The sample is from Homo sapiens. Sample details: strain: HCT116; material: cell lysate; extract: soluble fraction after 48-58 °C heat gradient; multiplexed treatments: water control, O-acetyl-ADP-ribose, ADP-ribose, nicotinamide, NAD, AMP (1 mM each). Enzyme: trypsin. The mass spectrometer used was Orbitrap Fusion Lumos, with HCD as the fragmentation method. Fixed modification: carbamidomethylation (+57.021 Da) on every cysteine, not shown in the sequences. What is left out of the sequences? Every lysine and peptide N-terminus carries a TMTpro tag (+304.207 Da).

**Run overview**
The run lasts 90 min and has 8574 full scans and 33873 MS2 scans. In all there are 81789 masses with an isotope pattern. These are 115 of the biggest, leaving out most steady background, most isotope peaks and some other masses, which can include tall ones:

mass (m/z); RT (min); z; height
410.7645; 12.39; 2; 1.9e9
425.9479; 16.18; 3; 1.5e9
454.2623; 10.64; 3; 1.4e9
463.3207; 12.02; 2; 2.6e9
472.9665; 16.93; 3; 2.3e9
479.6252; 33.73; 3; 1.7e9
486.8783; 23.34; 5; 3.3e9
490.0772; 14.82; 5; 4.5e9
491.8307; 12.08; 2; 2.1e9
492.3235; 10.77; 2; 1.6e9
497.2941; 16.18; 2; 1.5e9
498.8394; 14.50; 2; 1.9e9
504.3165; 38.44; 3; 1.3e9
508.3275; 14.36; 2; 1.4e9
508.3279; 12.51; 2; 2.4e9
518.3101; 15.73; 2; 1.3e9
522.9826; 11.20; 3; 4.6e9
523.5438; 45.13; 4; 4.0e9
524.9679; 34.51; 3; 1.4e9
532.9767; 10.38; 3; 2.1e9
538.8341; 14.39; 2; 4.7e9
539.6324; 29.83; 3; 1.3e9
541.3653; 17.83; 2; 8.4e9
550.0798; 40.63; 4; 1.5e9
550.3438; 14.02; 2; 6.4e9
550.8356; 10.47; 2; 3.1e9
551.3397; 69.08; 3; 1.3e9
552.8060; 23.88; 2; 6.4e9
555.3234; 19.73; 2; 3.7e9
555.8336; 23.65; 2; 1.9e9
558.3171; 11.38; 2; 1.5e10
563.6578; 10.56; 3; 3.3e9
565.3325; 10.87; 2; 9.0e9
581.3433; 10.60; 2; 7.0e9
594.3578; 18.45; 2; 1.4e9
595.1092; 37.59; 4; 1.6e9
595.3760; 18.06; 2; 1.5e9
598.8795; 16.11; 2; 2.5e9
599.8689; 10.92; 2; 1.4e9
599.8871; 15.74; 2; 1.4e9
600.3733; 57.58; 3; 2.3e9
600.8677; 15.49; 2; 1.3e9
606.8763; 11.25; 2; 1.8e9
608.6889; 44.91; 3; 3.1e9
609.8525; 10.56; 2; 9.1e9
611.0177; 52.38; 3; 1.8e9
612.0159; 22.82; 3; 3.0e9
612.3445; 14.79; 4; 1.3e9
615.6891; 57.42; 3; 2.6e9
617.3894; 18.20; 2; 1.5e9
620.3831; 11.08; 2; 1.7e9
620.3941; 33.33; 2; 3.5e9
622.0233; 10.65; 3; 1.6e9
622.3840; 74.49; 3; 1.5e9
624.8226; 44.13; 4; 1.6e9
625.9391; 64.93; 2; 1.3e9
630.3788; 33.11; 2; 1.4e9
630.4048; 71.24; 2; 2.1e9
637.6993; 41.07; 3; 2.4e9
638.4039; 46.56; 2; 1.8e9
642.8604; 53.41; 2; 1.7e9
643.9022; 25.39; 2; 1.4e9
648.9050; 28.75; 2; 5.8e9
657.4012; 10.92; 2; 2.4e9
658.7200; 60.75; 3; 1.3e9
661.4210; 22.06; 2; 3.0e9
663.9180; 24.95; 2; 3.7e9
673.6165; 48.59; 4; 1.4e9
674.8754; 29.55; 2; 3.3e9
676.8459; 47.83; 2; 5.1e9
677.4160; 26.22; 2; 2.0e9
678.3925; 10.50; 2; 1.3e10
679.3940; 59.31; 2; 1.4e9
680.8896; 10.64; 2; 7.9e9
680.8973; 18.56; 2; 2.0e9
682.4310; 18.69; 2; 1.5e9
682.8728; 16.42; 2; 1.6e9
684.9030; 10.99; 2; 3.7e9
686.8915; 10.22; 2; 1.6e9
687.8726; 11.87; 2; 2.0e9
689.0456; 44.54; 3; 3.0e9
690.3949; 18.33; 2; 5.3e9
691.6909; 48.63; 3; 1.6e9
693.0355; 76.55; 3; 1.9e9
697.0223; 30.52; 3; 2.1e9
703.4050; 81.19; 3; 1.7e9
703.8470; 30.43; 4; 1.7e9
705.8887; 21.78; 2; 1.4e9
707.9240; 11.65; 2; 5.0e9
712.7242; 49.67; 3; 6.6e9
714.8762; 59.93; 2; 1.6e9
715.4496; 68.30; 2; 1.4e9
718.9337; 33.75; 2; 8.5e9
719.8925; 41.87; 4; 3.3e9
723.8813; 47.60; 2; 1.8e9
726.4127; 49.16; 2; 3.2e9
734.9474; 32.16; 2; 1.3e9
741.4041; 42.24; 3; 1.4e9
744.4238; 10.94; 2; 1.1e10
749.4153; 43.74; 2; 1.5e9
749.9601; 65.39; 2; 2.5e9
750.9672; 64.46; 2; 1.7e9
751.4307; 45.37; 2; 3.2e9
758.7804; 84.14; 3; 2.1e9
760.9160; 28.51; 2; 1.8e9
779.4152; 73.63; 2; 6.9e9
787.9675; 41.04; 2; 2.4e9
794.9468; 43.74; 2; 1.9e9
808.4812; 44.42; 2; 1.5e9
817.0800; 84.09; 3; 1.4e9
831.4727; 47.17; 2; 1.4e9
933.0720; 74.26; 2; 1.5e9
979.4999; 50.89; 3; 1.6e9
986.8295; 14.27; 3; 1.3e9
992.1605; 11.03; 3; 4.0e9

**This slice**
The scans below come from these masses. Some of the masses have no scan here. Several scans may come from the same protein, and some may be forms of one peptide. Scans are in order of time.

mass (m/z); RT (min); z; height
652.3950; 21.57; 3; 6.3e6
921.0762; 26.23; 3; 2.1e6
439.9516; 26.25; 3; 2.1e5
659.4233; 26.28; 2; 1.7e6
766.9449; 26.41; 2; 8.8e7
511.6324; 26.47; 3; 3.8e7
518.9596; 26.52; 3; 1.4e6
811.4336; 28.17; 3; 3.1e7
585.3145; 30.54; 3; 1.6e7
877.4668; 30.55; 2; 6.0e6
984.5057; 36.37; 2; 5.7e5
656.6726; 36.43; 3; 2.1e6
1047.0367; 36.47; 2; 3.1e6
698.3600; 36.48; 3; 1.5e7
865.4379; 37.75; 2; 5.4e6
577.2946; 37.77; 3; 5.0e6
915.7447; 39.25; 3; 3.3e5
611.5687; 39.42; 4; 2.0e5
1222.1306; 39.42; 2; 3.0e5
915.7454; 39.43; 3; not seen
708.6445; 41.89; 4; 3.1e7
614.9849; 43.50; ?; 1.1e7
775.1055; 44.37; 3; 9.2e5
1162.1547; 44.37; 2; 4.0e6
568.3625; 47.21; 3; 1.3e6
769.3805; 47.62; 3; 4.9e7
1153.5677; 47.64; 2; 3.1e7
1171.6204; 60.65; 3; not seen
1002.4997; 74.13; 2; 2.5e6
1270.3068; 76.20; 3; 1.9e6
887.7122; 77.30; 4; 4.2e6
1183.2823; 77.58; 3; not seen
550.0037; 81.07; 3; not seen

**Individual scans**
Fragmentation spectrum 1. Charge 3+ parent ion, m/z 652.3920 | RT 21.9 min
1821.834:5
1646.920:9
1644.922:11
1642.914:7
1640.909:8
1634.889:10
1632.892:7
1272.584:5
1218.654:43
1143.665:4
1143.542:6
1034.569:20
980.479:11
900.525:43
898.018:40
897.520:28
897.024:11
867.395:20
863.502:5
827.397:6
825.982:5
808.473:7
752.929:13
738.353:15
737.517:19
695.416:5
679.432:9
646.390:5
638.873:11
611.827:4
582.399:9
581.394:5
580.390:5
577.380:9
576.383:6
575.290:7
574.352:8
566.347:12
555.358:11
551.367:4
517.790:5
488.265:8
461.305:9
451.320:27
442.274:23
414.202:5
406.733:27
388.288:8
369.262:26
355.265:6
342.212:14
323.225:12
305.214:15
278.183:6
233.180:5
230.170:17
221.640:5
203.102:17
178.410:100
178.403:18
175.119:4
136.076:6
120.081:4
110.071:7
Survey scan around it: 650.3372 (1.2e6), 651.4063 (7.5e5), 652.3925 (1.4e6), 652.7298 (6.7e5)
Identified fragments: {"1218.654": "y8", "451.320": "y1", "369.262": "b1(2+)", "1034.569": "y6", "737.517": "b1", "305.214": "intact tag", "752.929": "b8(2+)", "566.347": "y2", "638.873": "b6(2+)", "679.432": "y3", "461.305": "b3(2+)", "574.352": "b5(2+)", "808.473": "y4", "695.416": "b7(2+)", "646.390": "prec-H2O(3+)", "517.790": "y6(2+)"}
Possible sequences:
1. KPSPEELDK | very strong, 99%
Source protein: Ubiquitin-associated domain-containing protein 1 (UBAC1, Q9BSL1)

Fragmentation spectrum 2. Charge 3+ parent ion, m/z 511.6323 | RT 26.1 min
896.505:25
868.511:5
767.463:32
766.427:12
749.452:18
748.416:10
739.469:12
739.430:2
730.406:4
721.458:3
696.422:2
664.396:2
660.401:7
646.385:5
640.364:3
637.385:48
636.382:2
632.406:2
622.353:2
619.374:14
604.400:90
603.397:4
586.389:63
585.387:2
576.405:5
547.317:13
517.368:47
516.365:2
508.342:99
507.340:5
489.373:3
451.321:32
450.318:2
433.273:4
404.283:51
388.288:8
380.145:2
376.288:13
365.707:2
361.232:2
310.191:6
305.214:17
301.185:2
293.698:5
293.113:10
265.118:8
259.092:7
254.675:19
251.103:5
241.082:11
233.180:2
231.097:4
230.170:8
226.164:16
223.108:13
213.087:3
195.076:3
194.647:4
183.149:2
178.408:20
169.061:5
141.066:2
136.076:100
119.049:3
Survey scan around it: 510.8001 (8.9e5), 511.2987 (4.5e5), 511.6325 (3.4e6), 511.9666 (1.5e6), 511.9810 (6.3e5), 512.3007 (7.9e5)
Identified fragments: {"136.076": "Y immonium", "508.342": "y2", "604.400": "b3", "586.389": "b3-H2O", "404.283": "b1", "637.385": "y3", "517.368": "b2", "451.321": "y1", "767.463": "b4", "896.505": "b5", "254.675": "y2(2+)", "749.452": "b4-H2O", "305.214": "intact tag", "226.164": "y1(2+)", "619.374": "y3-H2O", "223.108": "SY-CO internal", "376.288": "a1", "766.427": "y4", "739.469": "a4", "241.082": "EE-H2O internal", "293.113": "YE internal", "748.416": "y4-H2O", "265.118": "YE-CO internal", "259.092": "EE internal", "310.191": "y3-H2O(2+)", "576.405": "a3", "251.103": "SY internal", "868.511": "a5", "231.097": "EE-CO internal", "489.373": "a2", "380.145": "SYE internal"}
Possible sequences:
1. VISYEEGK | very strong, 99%
Source protein: GTP-binding protein Rheb (RHEB, Q15382)

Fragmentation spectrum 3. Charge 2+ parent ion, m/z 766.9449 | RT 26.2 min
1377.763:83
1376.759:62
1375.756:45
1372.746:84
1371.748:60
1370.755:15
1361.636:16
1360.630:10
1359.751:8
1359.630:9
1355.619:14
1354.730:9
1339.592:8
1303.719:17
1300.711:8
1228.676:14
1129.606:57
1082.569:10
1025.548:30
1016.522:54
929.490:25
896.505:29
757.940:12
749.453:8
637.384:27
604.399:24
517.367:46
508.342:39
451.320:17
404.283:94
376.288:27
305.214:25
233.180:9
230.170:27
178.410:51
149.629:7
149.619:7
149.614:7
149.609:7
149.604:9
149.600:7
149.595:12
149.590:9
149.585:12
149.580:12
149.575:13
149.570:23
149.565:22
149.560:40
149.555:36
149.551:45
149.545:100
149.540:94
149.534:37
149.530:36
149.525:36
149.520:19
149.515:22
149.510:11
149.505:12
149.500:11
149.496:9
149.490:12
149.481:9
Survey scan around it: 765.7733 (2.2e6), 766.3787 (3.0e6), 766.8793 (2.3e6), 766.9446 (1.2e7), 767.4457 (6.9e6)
Same neutral mass as scan 2, in a different charge state and at about the same time. Shared peaks include scan 2's b1, b2, b3, b5, y1, y2 and y3.
Identified fragments: {"404.283": "b1", "1129.606": "y7", "1016.522": "y6", "517.367": "b2", "508.342": "y2", "1025.548": "b6", "896.505": "b5", "376.288": "a1", "637.384": "y3", "929.490": "y5", "305.214": "intact tag", "604.399": "b3", "451.320": "y1", "757.940": "prec-H2O(2+)", "1082.569": "b7", "749.453": "b4-H2O"}
Possible sequences:
1. VISYEEGK | very strong, 99%
Source protein: GTP-binding protein Rheb (RHEB, Q15382)

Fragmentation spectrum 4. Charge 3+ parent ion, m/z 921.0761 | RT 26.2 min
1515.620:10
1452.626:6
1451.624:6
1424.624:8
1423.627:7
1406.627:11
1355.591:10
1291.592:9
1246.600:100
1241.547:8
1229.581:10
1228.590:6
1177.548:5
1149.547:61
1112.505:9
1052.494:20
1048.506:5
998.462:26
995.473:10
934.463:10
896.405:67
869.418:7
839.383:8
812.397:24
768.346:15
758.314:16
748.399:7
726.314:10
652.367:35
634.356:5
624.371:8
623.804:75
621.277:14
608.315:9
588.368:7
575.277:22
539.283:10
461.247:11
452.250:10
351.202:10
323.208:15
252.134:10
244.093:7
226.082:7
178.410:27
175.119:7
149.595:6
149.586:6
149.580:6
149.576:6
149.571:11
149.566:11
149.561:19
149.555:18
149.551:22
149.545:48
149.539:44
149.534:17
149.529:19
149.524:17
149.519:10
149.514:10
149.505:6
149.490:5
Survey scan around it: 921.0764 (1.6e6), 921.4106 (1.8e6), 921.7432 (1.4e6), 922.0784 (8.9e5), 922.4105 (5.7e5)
Identified fragments: {"1246.600": "y12", "623.804": "y12(2+)", "896.405": "y8", "1149.547": "y11", "652.367": "b3", "998.462": "b6", "812.397": "b4", "575.277": "y11(2+)", "1052.494": "y10", "768.346": "y6", "1406.627": "y13", "461.247": "y4", "351.202": "PPGV internal", "539.283": "b2", "1355.591": "b9", "1229.581": "y12-NH3", "995.473": "y9", "934.463": "b6-CH4SO", "252.134": "PPG internal", "1515.620": "b10", "452.250": "b1", "608.315": "y5", "1112.505": "b7", "1291.592": "b9-CH4SO", "839.383": "y7", "624.371": "a3", "1241.547": "b8", "244.093": "EN internal", "226.082": "EN-H2O internal", "748.399": "b4-CH4SO", "588.368": "b3-CH4SO", "869.418": "b5", "175.119": "y1", "1228.590": "y12-H2O", "1452.626": "b10-CH4SO+i", "1451.624": "b10-CH4SO", "634.356": "b3-H2O", "1048.506": "b7-CH4SO", "1177.548": "b8-CH4SO"}
Possible sequences:
1. M[Oxidation]SICGENENCPPGVGACFGQTR | very strong, 99%
Source protein: Cation-independent mannose-6-phosphate receptor (IGF2R, P11717)

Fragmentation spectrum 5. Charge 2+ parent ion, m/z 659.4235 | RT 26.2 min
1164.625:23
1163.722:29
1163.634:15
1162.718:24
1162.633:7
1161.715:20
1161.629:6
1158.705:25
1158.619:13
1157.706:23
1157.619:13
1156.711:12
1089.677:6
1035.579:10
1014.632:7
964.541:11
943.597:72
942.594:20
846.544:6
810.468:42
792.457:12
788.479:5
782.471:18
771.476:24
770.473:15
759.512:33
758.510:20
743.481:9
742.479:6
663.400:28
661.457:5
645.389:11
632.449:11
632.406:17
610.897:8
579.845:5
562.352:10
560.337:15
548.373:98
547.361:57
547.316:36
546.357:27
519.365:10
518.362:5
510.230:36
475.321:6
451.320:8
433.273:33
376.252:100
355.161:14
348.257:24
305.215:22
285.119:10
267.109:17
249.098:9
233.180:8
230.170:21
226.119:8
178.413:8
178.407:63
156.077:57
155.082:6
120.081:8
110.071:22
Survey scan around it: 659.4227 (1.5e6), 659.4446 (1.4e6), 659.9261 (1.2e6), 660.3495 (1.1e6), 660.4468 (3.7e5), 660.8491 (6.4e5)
Identified fragments: {"376.252": "b1", "548.373": "y2", "348.257": "a1", "305.215": "intact tag", "942.594": "y6", "758.510": "y4", "560.337": "b3", "770.473": "b5", "451.320": "y1", "742.479": "a5", "661.457": "y3"}
Possible sequences:
1. APSPLPK | very strong, 98%
Source protein: Ubiquitin-associated domain-containing protein 1 (UBAC1, Q9BSL1)

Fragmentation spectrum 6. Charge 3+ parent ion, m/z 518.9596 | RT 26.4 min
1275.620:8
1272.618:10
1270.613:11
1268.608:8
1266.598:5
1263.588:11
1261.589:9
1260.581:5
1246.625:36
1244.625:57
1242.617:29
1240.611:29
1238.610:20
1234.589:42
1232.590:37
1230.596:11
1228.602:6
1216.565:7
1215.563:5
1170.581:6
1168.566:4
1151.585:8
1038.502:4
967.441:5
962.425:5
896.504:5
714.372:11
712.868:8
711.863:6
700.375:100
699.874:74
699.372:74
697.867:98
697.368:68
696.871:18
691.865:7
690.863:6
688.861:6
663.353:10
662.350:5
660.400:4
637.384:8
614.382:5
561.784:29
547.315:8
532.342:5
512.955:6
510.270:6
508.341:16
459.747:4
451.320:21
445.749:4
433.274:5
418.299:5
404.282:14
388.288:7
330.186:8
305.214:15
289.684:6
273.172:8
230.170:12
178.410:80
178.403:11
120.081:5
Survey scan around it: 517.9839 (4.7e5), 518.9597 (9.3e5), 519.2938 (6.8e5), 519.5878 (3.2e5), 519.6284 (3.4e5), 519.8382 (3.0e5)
Identified fragments: {"451.320": "y1", "508.341": "y2", "305.214": "intact tag", "404.282": "b1", "1151.585": "y7", "330.186": "y3(2+)", "512.955": "prec-H2O(3+)", "896.504": "b5", "1038.502": "y6"}
Possible sequences:
1. VISYEEGK plus a sodium ion in place of a proton (+21.982 Da), site not determined | weak, 40%
Source protein: GTP-binding protein Rheb (RHEB, Q15382), if the peptide is right

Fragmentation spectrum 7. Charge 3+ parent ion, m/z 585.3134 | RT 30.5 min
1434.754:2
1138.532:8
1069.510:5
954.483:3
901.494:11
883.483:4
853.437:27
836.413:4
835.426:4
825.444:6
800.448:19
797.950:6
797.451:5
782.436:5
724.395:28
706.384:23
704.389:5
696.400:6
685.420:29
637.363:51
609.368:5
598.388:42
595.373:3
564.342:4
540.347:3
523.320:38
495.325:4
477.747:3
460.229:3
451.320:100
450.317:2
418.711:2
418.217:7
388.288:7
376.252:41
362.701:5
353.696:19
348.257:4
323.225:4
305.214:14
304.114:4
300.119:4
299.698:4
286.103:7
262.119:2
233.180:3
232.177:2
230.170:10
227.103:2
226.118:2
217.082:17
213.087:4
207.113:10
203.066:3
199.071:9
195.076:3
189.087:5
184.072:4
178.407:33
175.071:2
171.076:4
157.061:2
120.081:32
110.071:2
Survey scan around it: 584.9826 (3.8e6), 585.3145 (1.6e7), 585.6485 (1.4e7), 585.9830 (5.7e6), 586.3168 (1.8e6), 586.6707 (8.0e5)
Identified fragments: {"451.320": "y1", "637.363": "b3", "598.388": "y2", "376.252": "b1", "523.320": "b2", "120.081": "F immonium", "685.420": "y3", "724.395": "b4", "853.437": "b5", "706.384": "b4-H2O", "800.448": "y4", "217.082": "SE internal", "305.214": "intact tag", "901.494": "y5", "199.071": "SE-H2O internal", "1138.532": "b8-H2O", "286.103": "TDS-H2O internal", "696.400": "a4", "825.444": "a5", "189.087": "SE-CO internal", "1069.510": "b7", "609.368": "a3", "782.436": "y4-H2O", "495.325": "a2", "836.413": "b5-NH3", "835.426": "b5-H2O", "299.698": "y2(2+)", "304.114": "TDS internal", "883.483": "y5-H2O", "348.257": "a1", "954.483": "b6", "203.066": "DS internal", "460.229": "y9(3+)", "262.119": "FN internal", "175.071": "DS-CO internal"}
Possible sequences:
1. AFNSETDSFK | very strong, 99%
Source protein: Synergin gamma (SYNRG, Q9UMZ2)

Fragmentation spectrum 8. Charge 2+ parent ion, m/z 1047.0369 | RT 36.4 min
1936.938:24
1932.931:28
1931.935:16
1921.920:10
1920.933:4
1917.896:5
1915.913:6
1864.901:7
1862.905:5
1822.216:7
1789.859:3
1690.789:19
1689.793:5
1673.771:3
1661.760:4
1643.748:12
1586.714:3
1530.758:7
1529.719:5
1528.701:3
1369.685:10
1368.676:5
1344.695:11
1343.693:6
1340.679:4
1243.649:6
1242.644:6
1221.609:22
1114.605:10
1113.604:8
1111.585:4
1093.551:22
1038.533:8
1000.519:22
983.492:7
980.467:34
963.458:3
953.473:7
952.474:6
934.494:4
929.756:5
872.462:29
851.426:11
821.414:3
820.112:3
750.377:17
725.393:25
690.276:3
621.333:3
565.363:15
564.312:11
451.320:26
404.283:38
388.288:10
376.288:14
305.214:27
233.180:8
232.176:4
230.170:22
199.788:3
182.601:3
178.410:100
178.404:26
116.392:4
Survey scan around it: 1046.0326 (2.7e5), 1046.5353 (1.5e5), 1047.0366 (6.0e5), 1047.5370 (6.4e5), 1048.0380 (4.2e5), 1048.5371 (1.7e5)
Identified fragments: {"404.283": "b1", "980.467": "b6", "872.462": "y4", "305.214": "intact tag", "451.320": "y1", "725.393": "y3", "1221.609": "b8", "1093.551": "b7", "1000.519": "y5", "750.377": "b4", "565.363": "y2", "376.288": "a1", "851.426": "b5", "564.312": "b2", "1114.605": "y6+i", "1113.604": "y6", "983.492": "y5-NH3", "953.473": "a6+i", "1243.649": "y7+i", "1343.693": "y8", "1242.644": "y7", "952.474": "a6", "1368.676": "b9", "1689.793": "y11", "1340.679": "a9", "1528.701": "b10", "621.333": "b3"}
Possible sequences:
1. VCGETEIQFCNK | very strong, 99%
Source protein: Cation-independent mannose-6-phosphate receptor (IGF2R, P11717)

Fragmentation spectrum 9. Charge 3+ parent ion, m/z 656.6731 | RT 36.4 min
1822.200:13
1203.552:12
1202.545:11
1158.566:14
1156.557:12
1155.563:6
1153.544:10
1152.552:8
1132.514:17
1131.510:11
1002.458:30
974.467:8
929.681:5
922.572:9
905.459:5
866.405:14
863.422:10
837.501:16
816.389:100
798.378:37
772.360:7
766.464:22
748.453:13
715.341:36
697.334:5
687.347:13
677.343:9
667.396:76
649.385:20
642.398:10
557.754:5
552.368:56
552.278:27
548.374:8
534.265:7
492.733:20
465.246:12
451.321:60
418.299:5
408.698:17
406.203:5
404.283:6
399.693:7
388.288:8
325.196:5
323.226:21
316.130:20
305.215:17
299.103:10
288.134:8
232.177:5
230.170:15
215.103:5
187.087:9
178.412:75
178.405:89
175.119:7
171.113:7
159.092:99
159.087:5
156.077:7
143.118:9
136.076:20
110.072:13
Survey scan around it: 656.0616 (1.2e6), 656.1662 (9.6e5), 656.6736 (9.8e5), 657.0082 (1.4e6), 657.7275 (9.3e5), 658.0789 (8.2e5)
Identified fragments: {"816.389": "b4", "159.092": "W immonium", "667.396": "y3", "451.321": "y1", "552.368": "y2", "798.378": "b4-H2O", "715.341": "b3", "552.278": "b2", "766.464": "y4", "649.385": "y3-H2O", "316.130": "WE internal", "136.076": "Y immonium", "305.215": "intact tag", "837.501": "y5", "687.347": "a3", "748.453": "y4-H2O", "465.246": "b1", "1203.552": "b7+i", "1131.510": "b6", "1202.545": "b7", "143.118": "AV-CO internal", "288.134": "TW internal", "171.113": "AV internal", "534.265": "b2-H2O", "325.196": "y3-H2O(2+)", "215.103": "VD internal", "697.334": "b3-H2O"}
Possible sequences:
1. CSYTWEAVDTK | very strong, 99%
Source protein: Cation-independent mannose-6-phosphate receptor (IGF2R, P11717)

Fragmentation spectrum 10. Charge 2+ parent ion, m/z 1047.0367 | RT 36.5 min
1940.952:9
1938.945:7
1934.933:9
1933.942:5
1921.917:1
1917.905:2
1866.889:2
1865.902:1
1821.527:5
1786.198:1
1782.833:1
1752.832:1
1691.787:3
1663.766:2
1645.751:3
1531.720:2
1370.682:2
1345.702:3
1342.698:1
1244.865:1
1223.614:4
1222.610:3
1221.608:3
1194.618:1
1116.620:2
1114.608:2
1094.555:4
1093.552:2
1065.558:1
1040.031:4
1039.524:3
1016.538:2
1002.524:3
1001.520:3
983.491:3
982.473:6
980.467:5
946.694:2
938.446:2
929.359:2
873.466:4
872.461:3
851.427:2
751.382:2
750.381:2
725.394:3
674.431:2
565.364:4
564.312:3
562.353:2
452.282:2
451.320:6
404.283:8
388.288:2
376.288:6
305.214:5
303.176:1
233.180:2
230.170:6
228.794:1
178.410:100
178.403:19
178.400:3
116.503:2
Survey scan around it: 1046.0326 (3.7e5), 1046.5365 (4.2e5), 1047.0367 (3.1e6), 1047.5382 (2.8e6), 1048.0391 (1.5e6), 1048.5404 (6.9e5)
The same precursor as scan 8 and at about the same time. Recurring here: that scan's b5, b6, b7, b8, y1, y2, y3 and y4.
Identified fragments: {"404.283": "b1", "376.288": "a1", "451.320": "y1", "305.214": "intact tag", "980.467": "b6", "1223.614": "b8+2i", "565.364": "y2", "872.461": "y4", "725.394": "y3", "1222.610": "b8+i", "983.491": "y5-NH3", "564.312": "b2", "1221.608": "b8", "1093.552": "b7", "750.381": "b4", "851.427": "b5", "1065.558": "a7"}
Possible sequences:
1. VCGETEIQFCNK | very strong, 99%
Source protein: Cation-independent mannose-6-phosphate receptor (IGF2R, P11717)

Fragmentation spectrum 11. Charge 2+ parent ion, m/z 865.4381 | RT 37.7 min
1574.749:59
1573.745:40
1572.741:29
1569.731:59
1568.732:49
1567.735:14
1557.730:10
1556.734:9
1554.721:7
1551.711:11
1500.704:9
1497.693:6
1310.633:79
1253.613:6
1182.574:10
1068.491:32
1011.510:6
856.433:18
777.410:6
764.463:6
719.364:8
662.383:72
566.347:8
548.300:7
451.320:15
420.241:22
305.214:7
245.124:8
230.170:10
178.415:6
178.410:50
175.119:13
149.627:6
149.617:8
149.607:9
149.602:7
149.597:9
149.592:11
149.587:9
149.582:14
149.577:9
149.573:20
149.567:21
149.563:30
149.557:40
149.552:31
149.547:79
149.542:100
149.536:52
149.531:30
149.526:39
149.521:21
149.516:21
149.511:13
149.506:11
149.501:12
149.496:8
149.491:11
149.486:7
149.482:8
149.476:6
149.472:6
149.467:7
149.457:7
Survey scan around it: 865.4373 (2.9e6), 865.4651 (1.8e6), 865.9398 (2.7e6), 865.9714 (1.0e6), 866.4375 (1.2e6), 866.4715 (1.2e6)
Identified fragments: {"1310.633": "y13", "662.383": "y6", "1068.491": "b8", "420.241": "b1", "856.433": "prec-H2O(2+)", "175.119": "y1", "1182.574": "y11", "245.124": "y2-NH3", "719.364": "b5", "548.300": "b3", "305.214": "intact tag", "1011.510": "y9", "1253.613": "y12", "777.410": "y7"}
Possible sequences:
1. DGAGNSFDLSSLSR | very strong, 99%
Source protein: Cation-independent mannose-6-phosphate receptor (IGF2R, P11717)

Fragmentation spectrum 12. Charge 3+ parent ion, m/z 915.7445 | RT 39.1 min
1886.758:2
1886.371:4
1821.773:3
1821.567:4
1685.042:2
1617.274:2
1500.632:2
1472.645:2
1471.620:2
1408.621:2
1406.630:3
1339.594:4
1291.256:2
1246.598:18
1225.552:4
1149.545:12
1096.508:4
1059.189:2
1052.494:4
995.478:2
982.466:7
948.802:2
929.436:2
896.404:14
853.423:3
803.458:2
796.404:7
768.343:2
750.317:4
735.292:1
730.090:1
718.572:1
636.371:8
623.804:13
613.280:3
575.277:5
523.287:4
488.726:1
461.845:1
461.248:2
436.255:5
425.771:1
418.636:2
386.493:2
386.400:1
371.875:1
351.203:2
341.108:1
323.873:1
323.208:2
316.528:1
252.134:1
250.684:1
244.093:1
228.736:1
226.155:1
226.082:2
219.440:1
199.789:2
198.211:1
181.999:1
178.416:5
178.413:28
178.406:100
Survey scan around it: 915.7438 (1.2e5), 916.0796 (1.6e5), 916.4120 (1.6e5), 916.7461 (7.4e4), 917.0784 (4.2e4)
Against scan 4, the neutral mass is about 15.99 Da lighter. Recurring here: scan 4's y8, y9, y10, y11, y11(2+), y12, y12(2+) and y13. Shifted by that mass: that scan's b1 to 436.255, b2 to 523.287, b3 to 636.371, b4 to 796.404, b5 to 853.423.
Identified fragments: {"1246.598": "y12", "896.404": "y8", "623.804": "y12(2+)", "1149.545": "y11", "636.371": "b3", "982.466": "b6", "796.404": "b4", "575.277": "y11(2+)", "436.255": "b1", "1096.508": "b7", "1339.594": "b9", "1225.552": "b8", "1052.494": "y10", "523.287": "b2", "853.423": "b5", "1406.630": "y13", "461.248": "y4", "995.478": "y9", "768.343": "y6", "351.203": "PPGV internal", "252.134": "PPG internal"}
Possible sequences:
1. MSICGENENCPPGVGACFGQTR | very strong, 99%
Source protein: Cation-independent mannose-6-phosphate receptor (IGF2R, P11717)

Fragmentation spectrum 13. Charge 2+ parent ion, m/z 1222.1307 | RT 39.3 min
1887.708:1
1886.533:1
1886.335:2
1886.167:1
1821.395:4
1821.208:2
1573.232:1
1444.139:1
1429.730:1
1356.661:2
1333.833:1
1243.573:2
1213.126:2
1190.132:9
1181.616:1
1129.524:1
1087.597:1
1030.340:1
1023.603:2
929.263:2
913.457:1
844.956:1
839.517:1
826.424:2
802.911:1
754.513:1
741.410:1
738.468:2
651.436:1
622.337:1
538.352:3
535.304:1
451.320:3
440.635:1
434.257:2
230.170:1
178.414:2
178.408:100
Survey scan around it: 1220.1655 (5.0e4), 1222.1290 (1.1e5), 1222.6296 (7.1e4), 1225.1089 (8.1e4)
Identified fragments: {"1190.132": "prec-CH4SO(2+)", "451.320": "y1", "538.352": "y2", "1023.603": "y7-CH4SO", "826.424": "b5", "738.468": "y4", "434.257": "b1", "1356.661": "b10", "1213.126": "prec-H2O(2+)", "1243.573": "b9", "913.457": "b6", "839.517": "y5", "651.436": "y3", "1129.524": "b8", "622.337": "b3", "535.304": "b2", "1087.597": "y7"}
Possible sequences:
1. ETSFGSSENITM[Oxidation]TSLSK | very strong, 99%
Source protein: Synergin gamma (SYNRG, Q9UMZ2)

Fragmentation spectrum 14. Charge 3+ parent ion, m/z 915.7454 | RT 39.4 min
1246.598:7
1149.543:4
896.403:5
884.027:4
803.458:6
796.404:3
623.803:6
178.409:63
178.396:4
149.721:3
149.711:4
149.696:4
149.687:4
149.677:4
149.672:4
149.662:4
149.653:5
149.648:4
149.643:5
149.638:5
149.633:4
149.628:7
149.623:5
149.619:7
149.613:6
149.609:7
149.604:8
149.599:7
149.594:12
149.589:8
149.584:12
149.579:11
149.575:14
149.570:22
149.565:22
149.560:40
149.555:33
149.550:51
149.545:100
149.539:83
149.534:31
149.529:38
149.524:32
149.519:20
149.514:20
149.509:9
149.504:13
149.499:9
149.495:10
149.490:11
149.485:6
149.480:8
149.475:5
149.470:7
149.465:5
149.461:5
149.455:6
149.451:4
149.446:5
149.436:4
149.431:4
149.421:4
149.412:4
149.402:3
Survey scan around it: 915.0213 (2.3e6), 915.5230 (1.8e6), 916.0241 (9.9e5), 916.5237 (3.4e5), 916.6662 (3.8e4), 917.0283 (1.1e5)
Same precursor as scan 12 and at about the same time. The peaks in common include that scan's b4, y8, y11, y12 and y12(2+).
Identified fragments: {"1246.598": "y12", "623.803": "y12(2+)", "896.403": "y8", "1149.543": "y11", "796.404": "b4"}
Possible sequences:
1. MSICGENENCPPGVGACFGQTR | weak, 50%
Source protein: Cation-independent mannose-6-phosphate receptor (IGF2R, P11717), if the peptide is right

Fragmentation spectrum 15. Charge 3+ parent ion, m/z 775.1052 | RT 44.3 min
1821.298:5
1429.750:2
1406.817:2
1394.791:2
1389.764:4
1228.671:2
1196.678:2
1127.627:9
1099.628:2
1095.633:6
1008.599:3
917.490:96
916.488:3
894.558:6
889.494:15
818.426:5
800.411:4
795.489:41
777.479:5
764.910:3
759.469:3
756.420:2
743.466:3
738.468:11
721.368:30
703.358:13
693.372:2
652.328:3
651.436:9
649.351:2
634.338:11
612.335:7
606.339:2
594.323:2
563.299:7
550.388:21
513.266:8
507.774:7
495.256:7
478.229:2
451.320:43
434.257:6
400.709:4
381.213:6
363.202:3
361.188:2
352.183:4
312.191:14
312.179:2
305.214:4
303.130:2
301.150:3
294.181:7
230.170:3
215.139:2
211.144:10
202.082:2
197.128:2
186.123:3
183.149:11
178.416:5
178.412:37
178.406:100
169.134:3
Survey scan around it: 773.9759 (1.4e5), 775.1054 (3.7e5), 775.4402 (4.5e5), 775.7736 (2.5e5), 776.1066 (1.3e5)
Identified fragments: {"917.490": "b6", "451.320": "y1", "795.489": "y5", "721.368": "b4", "550.388": "y2", "889.494": "a6", "312.191": "PLT internal", "703.358": "b4-H2O", "183.149": "PL-CO internal", "738.468": "y4", "634.338": "b3", "211.144": "PL internal", "651.436": "y3", "1127.627": "b8", "513.266": "PLTSN internal", "612.335": "PLTSNV internal", "294.181": "PVP internal", "563.299": "b2", "381.213": "SPVP internal", "894.558": "y6", "434.257": "b1", "1095.633": "y8", "818.426": "b5", "777.479": "y5-H2O", "800.411": "b5-H2O", "305.214": "intact tag", "1008.599": "y7", "301.150": "SNV internal", "169.134": "PV-CO internal", "693.372": "a4", "606.339": "a3", "303.130": "TSN internal", "215.139": "LT internal", "1228.671": "b9", "1429.750": "b11", "202.082": "SN internal", "1196.678": "y9", "1099.628": "a8", "197.128": "PV internal", "1406.817": "y11"}
Possible sequences:
1. EEASPVPLTSNVGSTVK | very strong, 99%
Source protein: Synergin gamma (SYNRG, Q9UMZ2)

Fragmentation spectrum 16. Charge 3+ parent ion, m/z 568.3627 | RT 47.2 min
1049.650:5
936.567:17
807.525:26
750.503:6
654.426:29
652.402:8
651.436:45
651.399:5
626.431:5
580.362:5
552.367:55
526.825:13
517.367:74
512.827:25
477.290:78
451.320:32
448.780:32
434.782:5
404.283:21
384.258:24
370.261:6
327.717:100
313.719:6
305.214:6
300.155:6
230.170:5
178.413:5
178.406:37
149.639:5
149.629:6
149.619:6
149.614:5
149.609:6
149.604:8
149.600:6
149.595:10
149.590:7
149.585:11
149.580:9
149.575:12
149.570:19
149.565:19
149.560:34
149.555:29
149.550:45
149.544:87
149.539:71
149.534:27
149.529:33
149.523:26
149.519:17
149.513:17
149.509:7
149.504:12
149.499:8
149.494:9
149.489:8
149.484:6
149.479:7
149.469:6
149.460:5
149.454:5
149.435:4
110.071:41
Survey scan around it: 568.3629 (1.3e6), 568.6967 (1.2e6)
Identified fragments: {"327.717": "b3(2+)", "477.290": "b6(2+)", "517.367": "b2", "552.367": "y2", "651.436": "y3", "110.071": "H immonium", "448.780": "b5(2+)", "451.320": "y1", "654.426": "b3", "807.525": "y5", "384.258": "b4(2+)", "404.283": "b1", "936.567": "y6", "526.825": "b7(2+)", "305.214": "intact tag", "300.155": "LEG internal", "750.503": "y4", "626.431": "a3", "1049.650": "y7"}
Possible sequences:
1. VIHLEGVVTK | very strong, 99%
Source protein: Ephrin type-B receptor 2 (EPHB2, P29323)

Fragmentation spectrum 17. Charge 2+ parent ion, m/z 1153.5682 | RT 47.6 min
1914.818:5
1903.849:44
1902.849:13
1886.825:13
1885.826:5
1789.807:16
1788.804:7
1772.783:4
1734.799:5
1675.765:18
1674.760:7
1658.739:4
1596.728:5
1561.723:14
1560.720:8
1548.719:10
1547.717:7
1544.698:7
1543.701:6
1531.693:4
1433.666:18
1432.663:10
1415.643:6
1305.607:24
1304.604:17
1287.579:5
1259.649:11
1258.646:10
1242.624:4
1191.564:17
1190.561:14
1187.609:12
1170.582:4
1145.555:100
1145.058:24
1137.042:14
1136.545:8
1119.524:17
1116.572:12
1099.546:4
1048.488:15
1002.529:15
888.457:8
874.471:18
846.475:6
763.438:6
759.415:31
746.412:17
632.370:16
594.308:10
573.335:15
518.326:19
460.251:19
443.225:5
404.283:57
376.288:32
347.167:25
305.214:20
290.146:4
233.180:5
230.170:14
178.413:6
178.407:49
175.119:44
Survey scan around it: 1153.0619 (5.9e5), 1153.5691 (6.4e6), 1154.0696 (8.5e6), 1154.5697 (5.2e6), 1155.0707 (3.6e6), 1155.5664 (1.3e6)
Identified fragments: {"404.283": "b1", "175.119": "y1", "376.288": "a1", "759.415": "y6", "347.167": "y3", "1145.058": "prec-NH3(2+)", "1305.607": "y11+i", "305.214": "intact tag", "460.251": "y4", "518.326": "b2", "874.471": "b5", "1191.564": "y10+i", "746.412": "b4", "1119.524": "y9", "1304.604": "y11", "632.370": "b3", "1048.488": "y8", "573.335": "y5", "1002.529": "b6", "1561.723": "y13+i", "1190.561": "y10", "1902.849": "y16", "1116.572": "b7", "1187.609": "b8", "1259.649": "b9+i", "1432.663": "y12", "1258.646": "b9", "1548.719": "b11+i", "888.457": "y7", "1560.720": "y13", "1547.717": "b11", "1544.698": "y13-NH3+i", "1674.760": "y14", "1788.804": "y15", "1415.643": "y12-NH3", "1543.701": "y13-NH3", "846.475": "a5", "1287.579": "y11-NH3", "1885.826": "y16-NH3", "443.225": "y4-NH3", "1170.582": "b8-NH3", "290.146": "y2", "1099.546": "b7-NH3"}
Possible sequences:
1. VNNNQQNAACEWLLGDR | very strong, 99%
Source protein: Ubiquitin-associated domain-containing protein 1 (UBAC1, Q9BSL1)

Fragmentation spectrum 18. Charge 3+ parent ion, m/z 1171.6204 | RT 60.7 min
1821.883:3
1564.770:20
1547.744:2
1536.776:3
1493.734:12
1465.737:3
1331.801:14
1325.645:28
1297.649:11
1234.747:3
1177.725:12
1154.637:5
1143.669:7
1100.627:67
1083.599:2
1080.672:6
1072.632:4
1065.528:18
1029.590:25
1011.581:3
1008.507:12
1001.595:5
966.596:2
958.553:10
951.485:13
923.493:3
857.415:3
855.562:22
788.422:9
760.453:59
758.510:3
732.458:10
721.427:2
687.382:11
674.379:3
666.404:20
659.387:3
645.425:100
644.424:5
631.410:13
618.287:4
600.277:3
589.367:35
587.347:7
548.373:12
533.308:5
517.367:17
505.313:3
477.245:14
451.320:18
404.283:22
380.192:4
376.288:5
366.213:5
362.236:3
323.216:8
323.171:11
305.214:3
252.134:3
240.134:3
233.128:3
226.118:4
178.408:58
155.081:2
Identified fragments: {"645.425": "y3", "589.367": "y8(2+)", "1325.645": "b10", "855.562": "y5", "666.404": "y10(2+)", "1564.770": "b13", "451.320": "y1", "1065.528": "b8", "1331.801": "y10", "477.245": "PGPPQ internal", "951.485": "b6", "1493.734": "b12", "548.373": "y2", "1177.725": "y8", "1008.507": "b7", "1297.649": "a10", "323.171": "PPQ internal", "788.422": "b5", "323.216": "y3(2+)", "587.347": "b3", "1080.672": "y7", "533.308": "PPQPL internal", "380.192": "QPGP internal", "618.287": "PTFGSQ internal", "226.118": "PQ internal", "362.236": "b1", "758.510": "y4", "240.134": "PAA internal", "923.493": "a6", "674.379": "b4", "305.214": "intact tag", "1536.776": "a13", "252.134": "PGP internal", "1465.737": "a12", "1234.747": "y9", "966.596": "y6-NH3", "155.081": "GP internal", "1547.744": "b13-NH3"}
Possible sequences:
1. GPQSNYGGPYPAAPTFGSQPGPPQPLPPK | very strong, 99%
Source protein: Protein transport protein Sec24C (SEC24C, P53992)

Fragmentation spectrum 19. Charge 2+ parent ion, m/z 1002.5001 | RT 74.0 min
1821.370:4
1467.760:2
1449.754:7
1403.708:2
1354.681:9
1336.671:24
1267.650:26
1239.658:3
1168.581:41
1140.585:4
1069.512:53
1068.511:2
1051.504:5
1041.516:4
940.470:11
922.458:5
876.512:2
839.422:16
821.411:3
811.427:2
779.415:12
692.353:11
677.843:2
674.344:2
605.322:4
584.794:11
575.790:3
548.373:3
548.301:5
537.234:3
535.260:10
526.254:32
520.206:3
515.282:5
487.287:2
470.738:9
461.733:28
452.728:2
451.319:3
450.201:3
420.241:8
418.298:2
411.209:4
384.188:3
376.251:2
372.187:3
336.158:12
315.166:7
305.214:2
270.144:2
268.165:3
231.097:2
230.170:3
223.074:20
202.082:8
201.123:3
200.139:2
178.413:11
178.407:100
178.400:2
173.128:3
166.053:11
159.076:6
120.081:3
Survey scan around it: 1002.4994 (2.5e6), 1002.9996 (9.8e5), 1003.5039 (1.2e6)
Identified fragments: {"1069.512": "b7", "1168.581": "b8", "1267.650": "b9", "1336.671": "b10-H2O", "223.074": "y2", "839.422": "b5", "336.158": "y3", "166.053": "y1", "940.470": "b6", "692.353": "b4", "1354.681": "b10", "420.241": "b1", "202.082": "SN internal", "315.166": "ISN internal", "1449.754": "b11-H2O", "159.076": "y2-CH4SO", "1051.504": "b7-H2O", "922.458": "b6-H2O", "548.301": "b2", "605.322": "b3", "1041.516": "a7", "1140.585": "a8", "120.081": "F immonium", "537.234": "y5", "201.123": "SI internal", "450.201": "y4", "372.187": "SNLG internal", "173.128": "SI-CO internal", "821.411": "b5-H2O", "520.206": "y5-NH3", "1239.658": "a9", "811.427": "a5", "1467.760": "b11", "674.344": "b4-H2O", "305.214": "intact tag", "231.097": "TE internal"}
Possible sequences:
1. DQGSFTEVVSISNLGM[Oxidation] | very strong, 99%
Source protein: Cation-independent mannose-6-phosphate receptor (IGF2R, P11717)

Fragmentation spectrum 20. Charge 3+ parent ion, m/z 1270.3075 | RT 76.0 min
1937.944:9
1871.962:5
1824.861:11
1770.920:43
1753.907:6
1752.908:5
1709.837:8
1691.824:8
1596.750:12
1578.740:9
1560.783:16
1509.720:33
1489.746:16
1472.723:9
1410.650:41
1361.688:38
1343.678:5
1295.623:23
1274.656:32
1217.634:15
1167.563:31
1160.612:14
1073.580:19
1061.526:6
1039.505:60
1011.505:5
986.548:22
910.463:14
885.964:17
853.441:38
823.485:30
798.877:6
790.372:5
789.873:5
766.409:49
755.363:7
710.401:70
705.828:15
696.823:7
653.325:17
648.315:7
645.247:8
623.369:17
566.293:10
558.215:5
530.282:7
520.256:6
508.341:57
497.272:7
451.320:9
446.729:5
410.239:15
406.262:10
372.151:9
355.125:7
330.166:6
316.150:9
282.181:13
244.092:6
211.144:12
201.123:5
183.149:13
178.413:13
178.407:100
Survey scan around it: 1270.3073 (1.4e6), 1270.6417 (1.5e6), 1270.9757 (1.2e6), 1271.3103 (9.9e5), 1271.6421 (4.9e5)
Identified fragments: {"710.401": "y4", "1039.505": "b7", "508.341": "y2", "766.409": "b4", "1770.920": "y15", "1410.650": "b10", "853.441": "b5", "1361.688": "y11", "1509.720": "b11", "1274.656": "y10", "1167.563": "b8", "823.485": "y5", "1295.623": "b9", "986.548": "y6", "1073.580": "y7", "623.369": "y3", "653.325": "b3", "885.964": "y15(2+)", "1489.746": "y12", "1560.783": "y13", "1217.634": "y9", "410.239": "PLAQ internal", "910.463": "b6", "1160.612": "y8", "282.181": "PLA internal", "183.149": "PL-CO internal", "1596.750": "b12", "211.144": "PL internal", "1824.861": "b14", "406.262": "b1", "566.293": "b2", "1472.723": "y12-NH3", "1578.740": "b12-H2O", "316.150": "SID internal", "1937.944": "b15", "372.151": "QQD internal", "451.320": "y1", "1691.824": "b13-H2O", "1709.837": "b13", "497.272": "PLAQS internal", "330.166": "DLT internal", "1753.907": "y15-NH3", "244.092": "QD internal", "201.123": "SL internal", "1343.678": "y11-H2O", "1752.908": "y15-H2O", "1011.505": "a7", "1871.962": "y16"}
Possible sequences:
1. TCSLSGEQQDVSIDLTPLAQSGGSSYISDGK | very strong, 99%
Source protein: Cation-independent mannose-6-phosphate receptor (IGF2R, P11717)

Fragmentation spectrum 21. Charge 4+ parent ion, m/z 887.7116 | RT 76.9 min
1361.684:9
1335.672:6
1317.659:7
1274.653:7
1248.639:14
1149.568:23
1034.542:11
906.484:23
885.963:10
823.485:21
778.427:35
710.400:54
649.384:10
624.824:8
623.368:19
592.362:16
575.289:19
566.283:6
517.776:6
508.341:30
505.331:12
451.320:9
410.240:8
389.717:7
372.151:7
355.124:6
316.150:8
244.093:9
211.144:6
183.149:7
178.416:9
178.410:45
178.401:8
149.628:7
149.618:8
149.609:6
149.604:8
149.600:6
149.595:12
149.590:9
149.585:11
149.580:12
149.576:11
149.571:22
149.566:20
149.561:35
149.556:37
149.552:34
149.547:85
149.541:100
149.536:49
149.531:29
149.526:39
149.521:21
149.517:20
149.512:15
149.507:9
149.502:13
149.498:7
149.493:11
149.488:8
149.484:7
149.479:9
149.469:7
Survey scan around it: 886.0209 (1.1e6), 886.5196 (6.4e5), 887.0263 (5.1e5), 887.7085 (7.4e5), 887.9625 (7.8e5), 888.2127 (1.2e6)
Compared with scan 20, the neutral mass is about 261.08 Da lighter. The peaks in common include scan 20's y1, y2, y3, y4, y5, y10, y11 and y15(2+). Shifted by that mass: that scan's b4 to 505.331 (b2 here), b5 to 592.362 (b3 here), b6 to 649.384 (b4 here), b7 to 778.427 (b5 here), b8 to 906.484 (b6 here).
Identified fragments: {"710.400": "y4", "778.427": "b5", "508.341": "y2", "906.484": "b6", "1149.568": "b8", "823.485": "y5", "623.368": "y3", "592.362": "b3", "1248.639": "b9", "505.331": "b2", "1034.542": "b7", "885.963": "y15(2+)", "649.384": "b4", "1361.684": "y11", "451.320": "y1", "410.240": "PLAQ internal", "316.150": "SID internal", "1317.659": "b10-H2O", "1274.653": "y10", "372.151": "QQD internal", "1335.672": "b10"}
Possible sequences:
1. SLSGEQQDVSIDLTPLAQSGGSSYISDGK | very strong, 99%
Source protein: Cation-independent mannose-6-phosphate receptor (IGF2R, P11717)

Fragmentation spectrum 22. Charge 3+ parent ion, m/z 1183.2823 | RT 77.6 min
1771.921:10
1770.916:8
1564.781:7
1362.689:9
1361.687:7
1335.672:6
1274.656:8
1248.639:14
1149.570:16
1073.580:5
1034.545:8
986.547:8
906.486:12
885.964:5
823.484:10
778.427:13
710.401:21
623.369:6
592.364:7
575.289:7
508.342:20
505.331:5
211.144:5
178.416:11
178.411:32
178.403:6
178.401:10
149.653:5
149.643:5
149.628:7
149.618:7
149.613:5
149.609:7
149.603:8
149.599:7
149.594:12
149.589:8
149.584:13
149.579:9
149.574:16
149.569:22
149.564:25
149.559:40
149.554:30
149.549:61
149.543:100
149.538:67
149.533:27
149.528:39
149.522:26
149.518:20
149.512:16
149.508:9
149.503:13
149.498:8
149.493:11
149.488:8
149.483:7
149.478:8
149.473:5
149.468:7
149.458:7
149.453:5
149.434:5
The same neutral mass as scan 21, in a different charge state. Shared peaks include scan 21's b10, y2, y3, y4, y5, y10, y11 and y15(2+).
Identified fragments: {"710.401": "y4", "508.342": "y2", "1149.570": "b8", "1248.639": "b9", "778.427": "b5", "906.486": "b6", "1771.921": "y15+i", "823.484": "y5", "1362.689": "y11+i", "1274.656": "y10", "1770.916": "y15", "1034.545": "b7", "986.547": "y6", "1361.687": "y11", "592.364": "b3", "1335.672": "b10", "623.369": "y3", "505.331": "b2", "1073.580": "y7", "885.964": "y15(2+)"}
Possible sequences:
1. SLSGEQQDVSIDLTPLAQSGGSSYISDGK | very strong, 99%
Source protein: Cation-independent mannose-6-phosphate receptor (IGF2R, P11717)

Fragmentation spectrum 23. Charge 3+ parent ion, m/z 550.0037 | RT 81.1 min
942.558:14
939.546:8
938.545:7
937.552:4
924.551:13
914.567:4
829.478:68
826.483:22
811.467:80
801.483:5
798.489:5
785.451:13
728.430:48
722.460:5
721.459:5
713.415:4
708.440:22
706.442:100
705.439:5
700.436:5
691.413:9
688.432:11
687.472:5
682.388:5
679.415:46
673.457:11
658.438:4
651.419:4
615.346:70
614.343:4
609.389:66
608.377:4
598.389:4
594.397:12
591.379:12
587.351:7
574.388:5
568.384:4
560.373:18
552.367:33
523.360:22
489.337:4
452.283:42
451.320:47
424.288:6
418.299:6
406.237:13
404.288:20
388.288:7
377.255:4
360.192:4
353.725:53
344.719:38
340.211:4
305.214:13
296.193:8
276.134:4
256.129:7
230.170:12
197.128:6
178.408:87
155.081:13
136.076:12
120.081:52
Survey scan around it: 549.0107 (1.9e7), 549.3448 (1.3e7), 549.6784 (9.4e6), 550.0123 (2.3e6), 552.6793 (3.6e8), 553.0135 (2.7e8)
Identified fragments: {"706.442": "y4", "811.467": "b4-H2O", "615.346": "b2", "829.478": "b4", "609.389": "y3", "353.725": "y4(2+)", "120.081": "F immonium", "728.430": "b3", "451.320": "y1", "452.283": "b1", "344.719": "y4-H2O(2+)", "552.367": "y2", "942.558": "b5", "155.081": "PG internal", "924.551": "b5-H2O", "305.214": "intact tag", "136.076": "Y immonium", "591.379": "y3-H2O", "688.432": "y4-H2O", "296.193": "y3-H2O(2+)", "587.351": "a2", "256.129": "PGT internal", "424.288": "a1", "700.436": "a3", "801.483": "a4", "914.567": "a5"}
Possible sequences:
1. FYLTLPGTK | very strong, 99%
Source protein: Dedicator of cytokinesis protein 5 (DOCK5, Q9H7D0)

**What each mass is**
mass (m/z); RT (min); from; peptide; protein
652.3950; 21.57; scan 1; KPSPEELDK; UBAC1
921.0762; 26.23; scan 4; M[Oxidation]SICGENENCPPGVGACFGQTR; IGF2R
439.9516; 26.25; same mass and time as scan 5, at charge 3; APSPLPK; UBAC1
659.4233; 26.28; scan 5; APSPLPK; UBAC1
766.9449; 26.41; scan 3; VISYEEGK; RHEB
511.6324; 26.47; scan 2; VISYEEGK; RHEB
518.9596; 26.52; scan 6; VISYEEGK with a sodium ion in place of a proton (+21.982 Da); the site is not settled (only a guess); RHEB, if the peptide is right
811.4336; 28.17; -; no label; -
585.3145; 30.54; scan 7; AFNSETDSFK; SYNRG
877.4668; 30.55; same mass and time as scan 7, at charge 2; AFNSETDSFK; SYNRG
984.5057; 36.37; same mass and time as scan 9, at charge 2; CSYTWEAVDTK; IGF2R
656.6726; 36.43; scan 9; CSYTWEAVDTK; IGF2R
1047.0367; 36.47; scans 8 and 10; VCGETEIQFCNK; IGF2R
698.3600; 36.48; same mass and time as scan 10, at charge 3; VCGETEIQFCNK; IGF2R
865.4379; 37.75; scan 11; DGAGNSFDLSSLSR; IGF2R
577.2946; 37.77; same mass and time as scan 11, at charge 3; DGAGNSFDLSSLSR; IGF2R
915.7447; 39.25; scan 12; MSICGENENCPPGVGACFGQTR; IGF2R
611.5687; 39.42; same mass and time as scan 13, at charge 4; ETSFGSSENITM[Oxidation]TSLSK; SYNRG
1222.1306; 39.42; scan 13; ETSFGSSENITM[Oxidation]TSLSK; SYNRG
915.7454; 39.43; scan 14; MSICGENENCPPGVGACFGQTR (uncertain); IGF2R, if the peptide is right
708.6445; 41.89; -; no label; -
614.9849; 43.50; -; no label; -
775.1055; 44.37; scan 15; EEASPVPLTSNVGSTVK; SYNRG
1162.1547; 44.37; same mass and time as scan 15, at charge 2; EEASPVPLTSNVGSTVK; SYNRG
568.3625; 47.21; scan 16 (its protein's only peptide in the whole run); VIHLEGVVTK; EPHB2 (rests on one peptide)
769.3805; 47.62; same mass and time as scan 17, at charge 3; VNNNQQNAACEWLLGDR; UBAC1
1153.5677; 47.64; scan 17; VNNNQQNAACEWLLGDR; UBAC1
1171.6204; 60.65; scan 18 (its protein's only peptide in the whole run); GPQSNYGGPYPAAPTFGSQPGPPQPLPPK; SEC24C (rests on one peptide)
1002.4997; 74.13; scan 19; DQGSFTEVVSISNLGM[Oxidation]; IGF2R
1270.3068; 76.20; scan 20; TCSLSGEQQDVSIDLTPLAQSGGSSYISDGK; IGF2R
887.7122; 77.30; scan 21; SLSGEQQDVSIDLTPLAQSGGSSYISDGK; IGF2R
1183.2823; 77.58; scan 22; SLSGEQQDVSIDLTPLAQSGGSSYISDGK; IGF2R
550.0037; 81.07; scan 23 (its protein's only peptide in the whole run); FYLTLPGTK; DOCK5 (rests on one peptide)

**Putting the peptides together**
- Scans 1, 5 and 17: 3 peptides of Ubiquitin-associated domain-containing protein 1 (UBAC1, Q9BSL1). These scans cover residues 96-102 and 313-338 of its 405 residues.
- Scans 4, 8, 9, 10, 11, 12, 19, 20, 21 and 22: 7 peptides of Cation-independent mannose-6-phosphate receptor (IGF2R, P11717). These scans cover residues 49-59, 327-357, 365-376, 837-852, 1373-1386 and 1550-1571 of its 2491 residues. Scan 14 may belong here too.
- Scans 7, 13 and 15: 3 peptides of Synergin gamma (SYNRG, Q9UMZ2). These scans cover residues 717-733, 930-946 and 1272-1281 of its 1314 residues.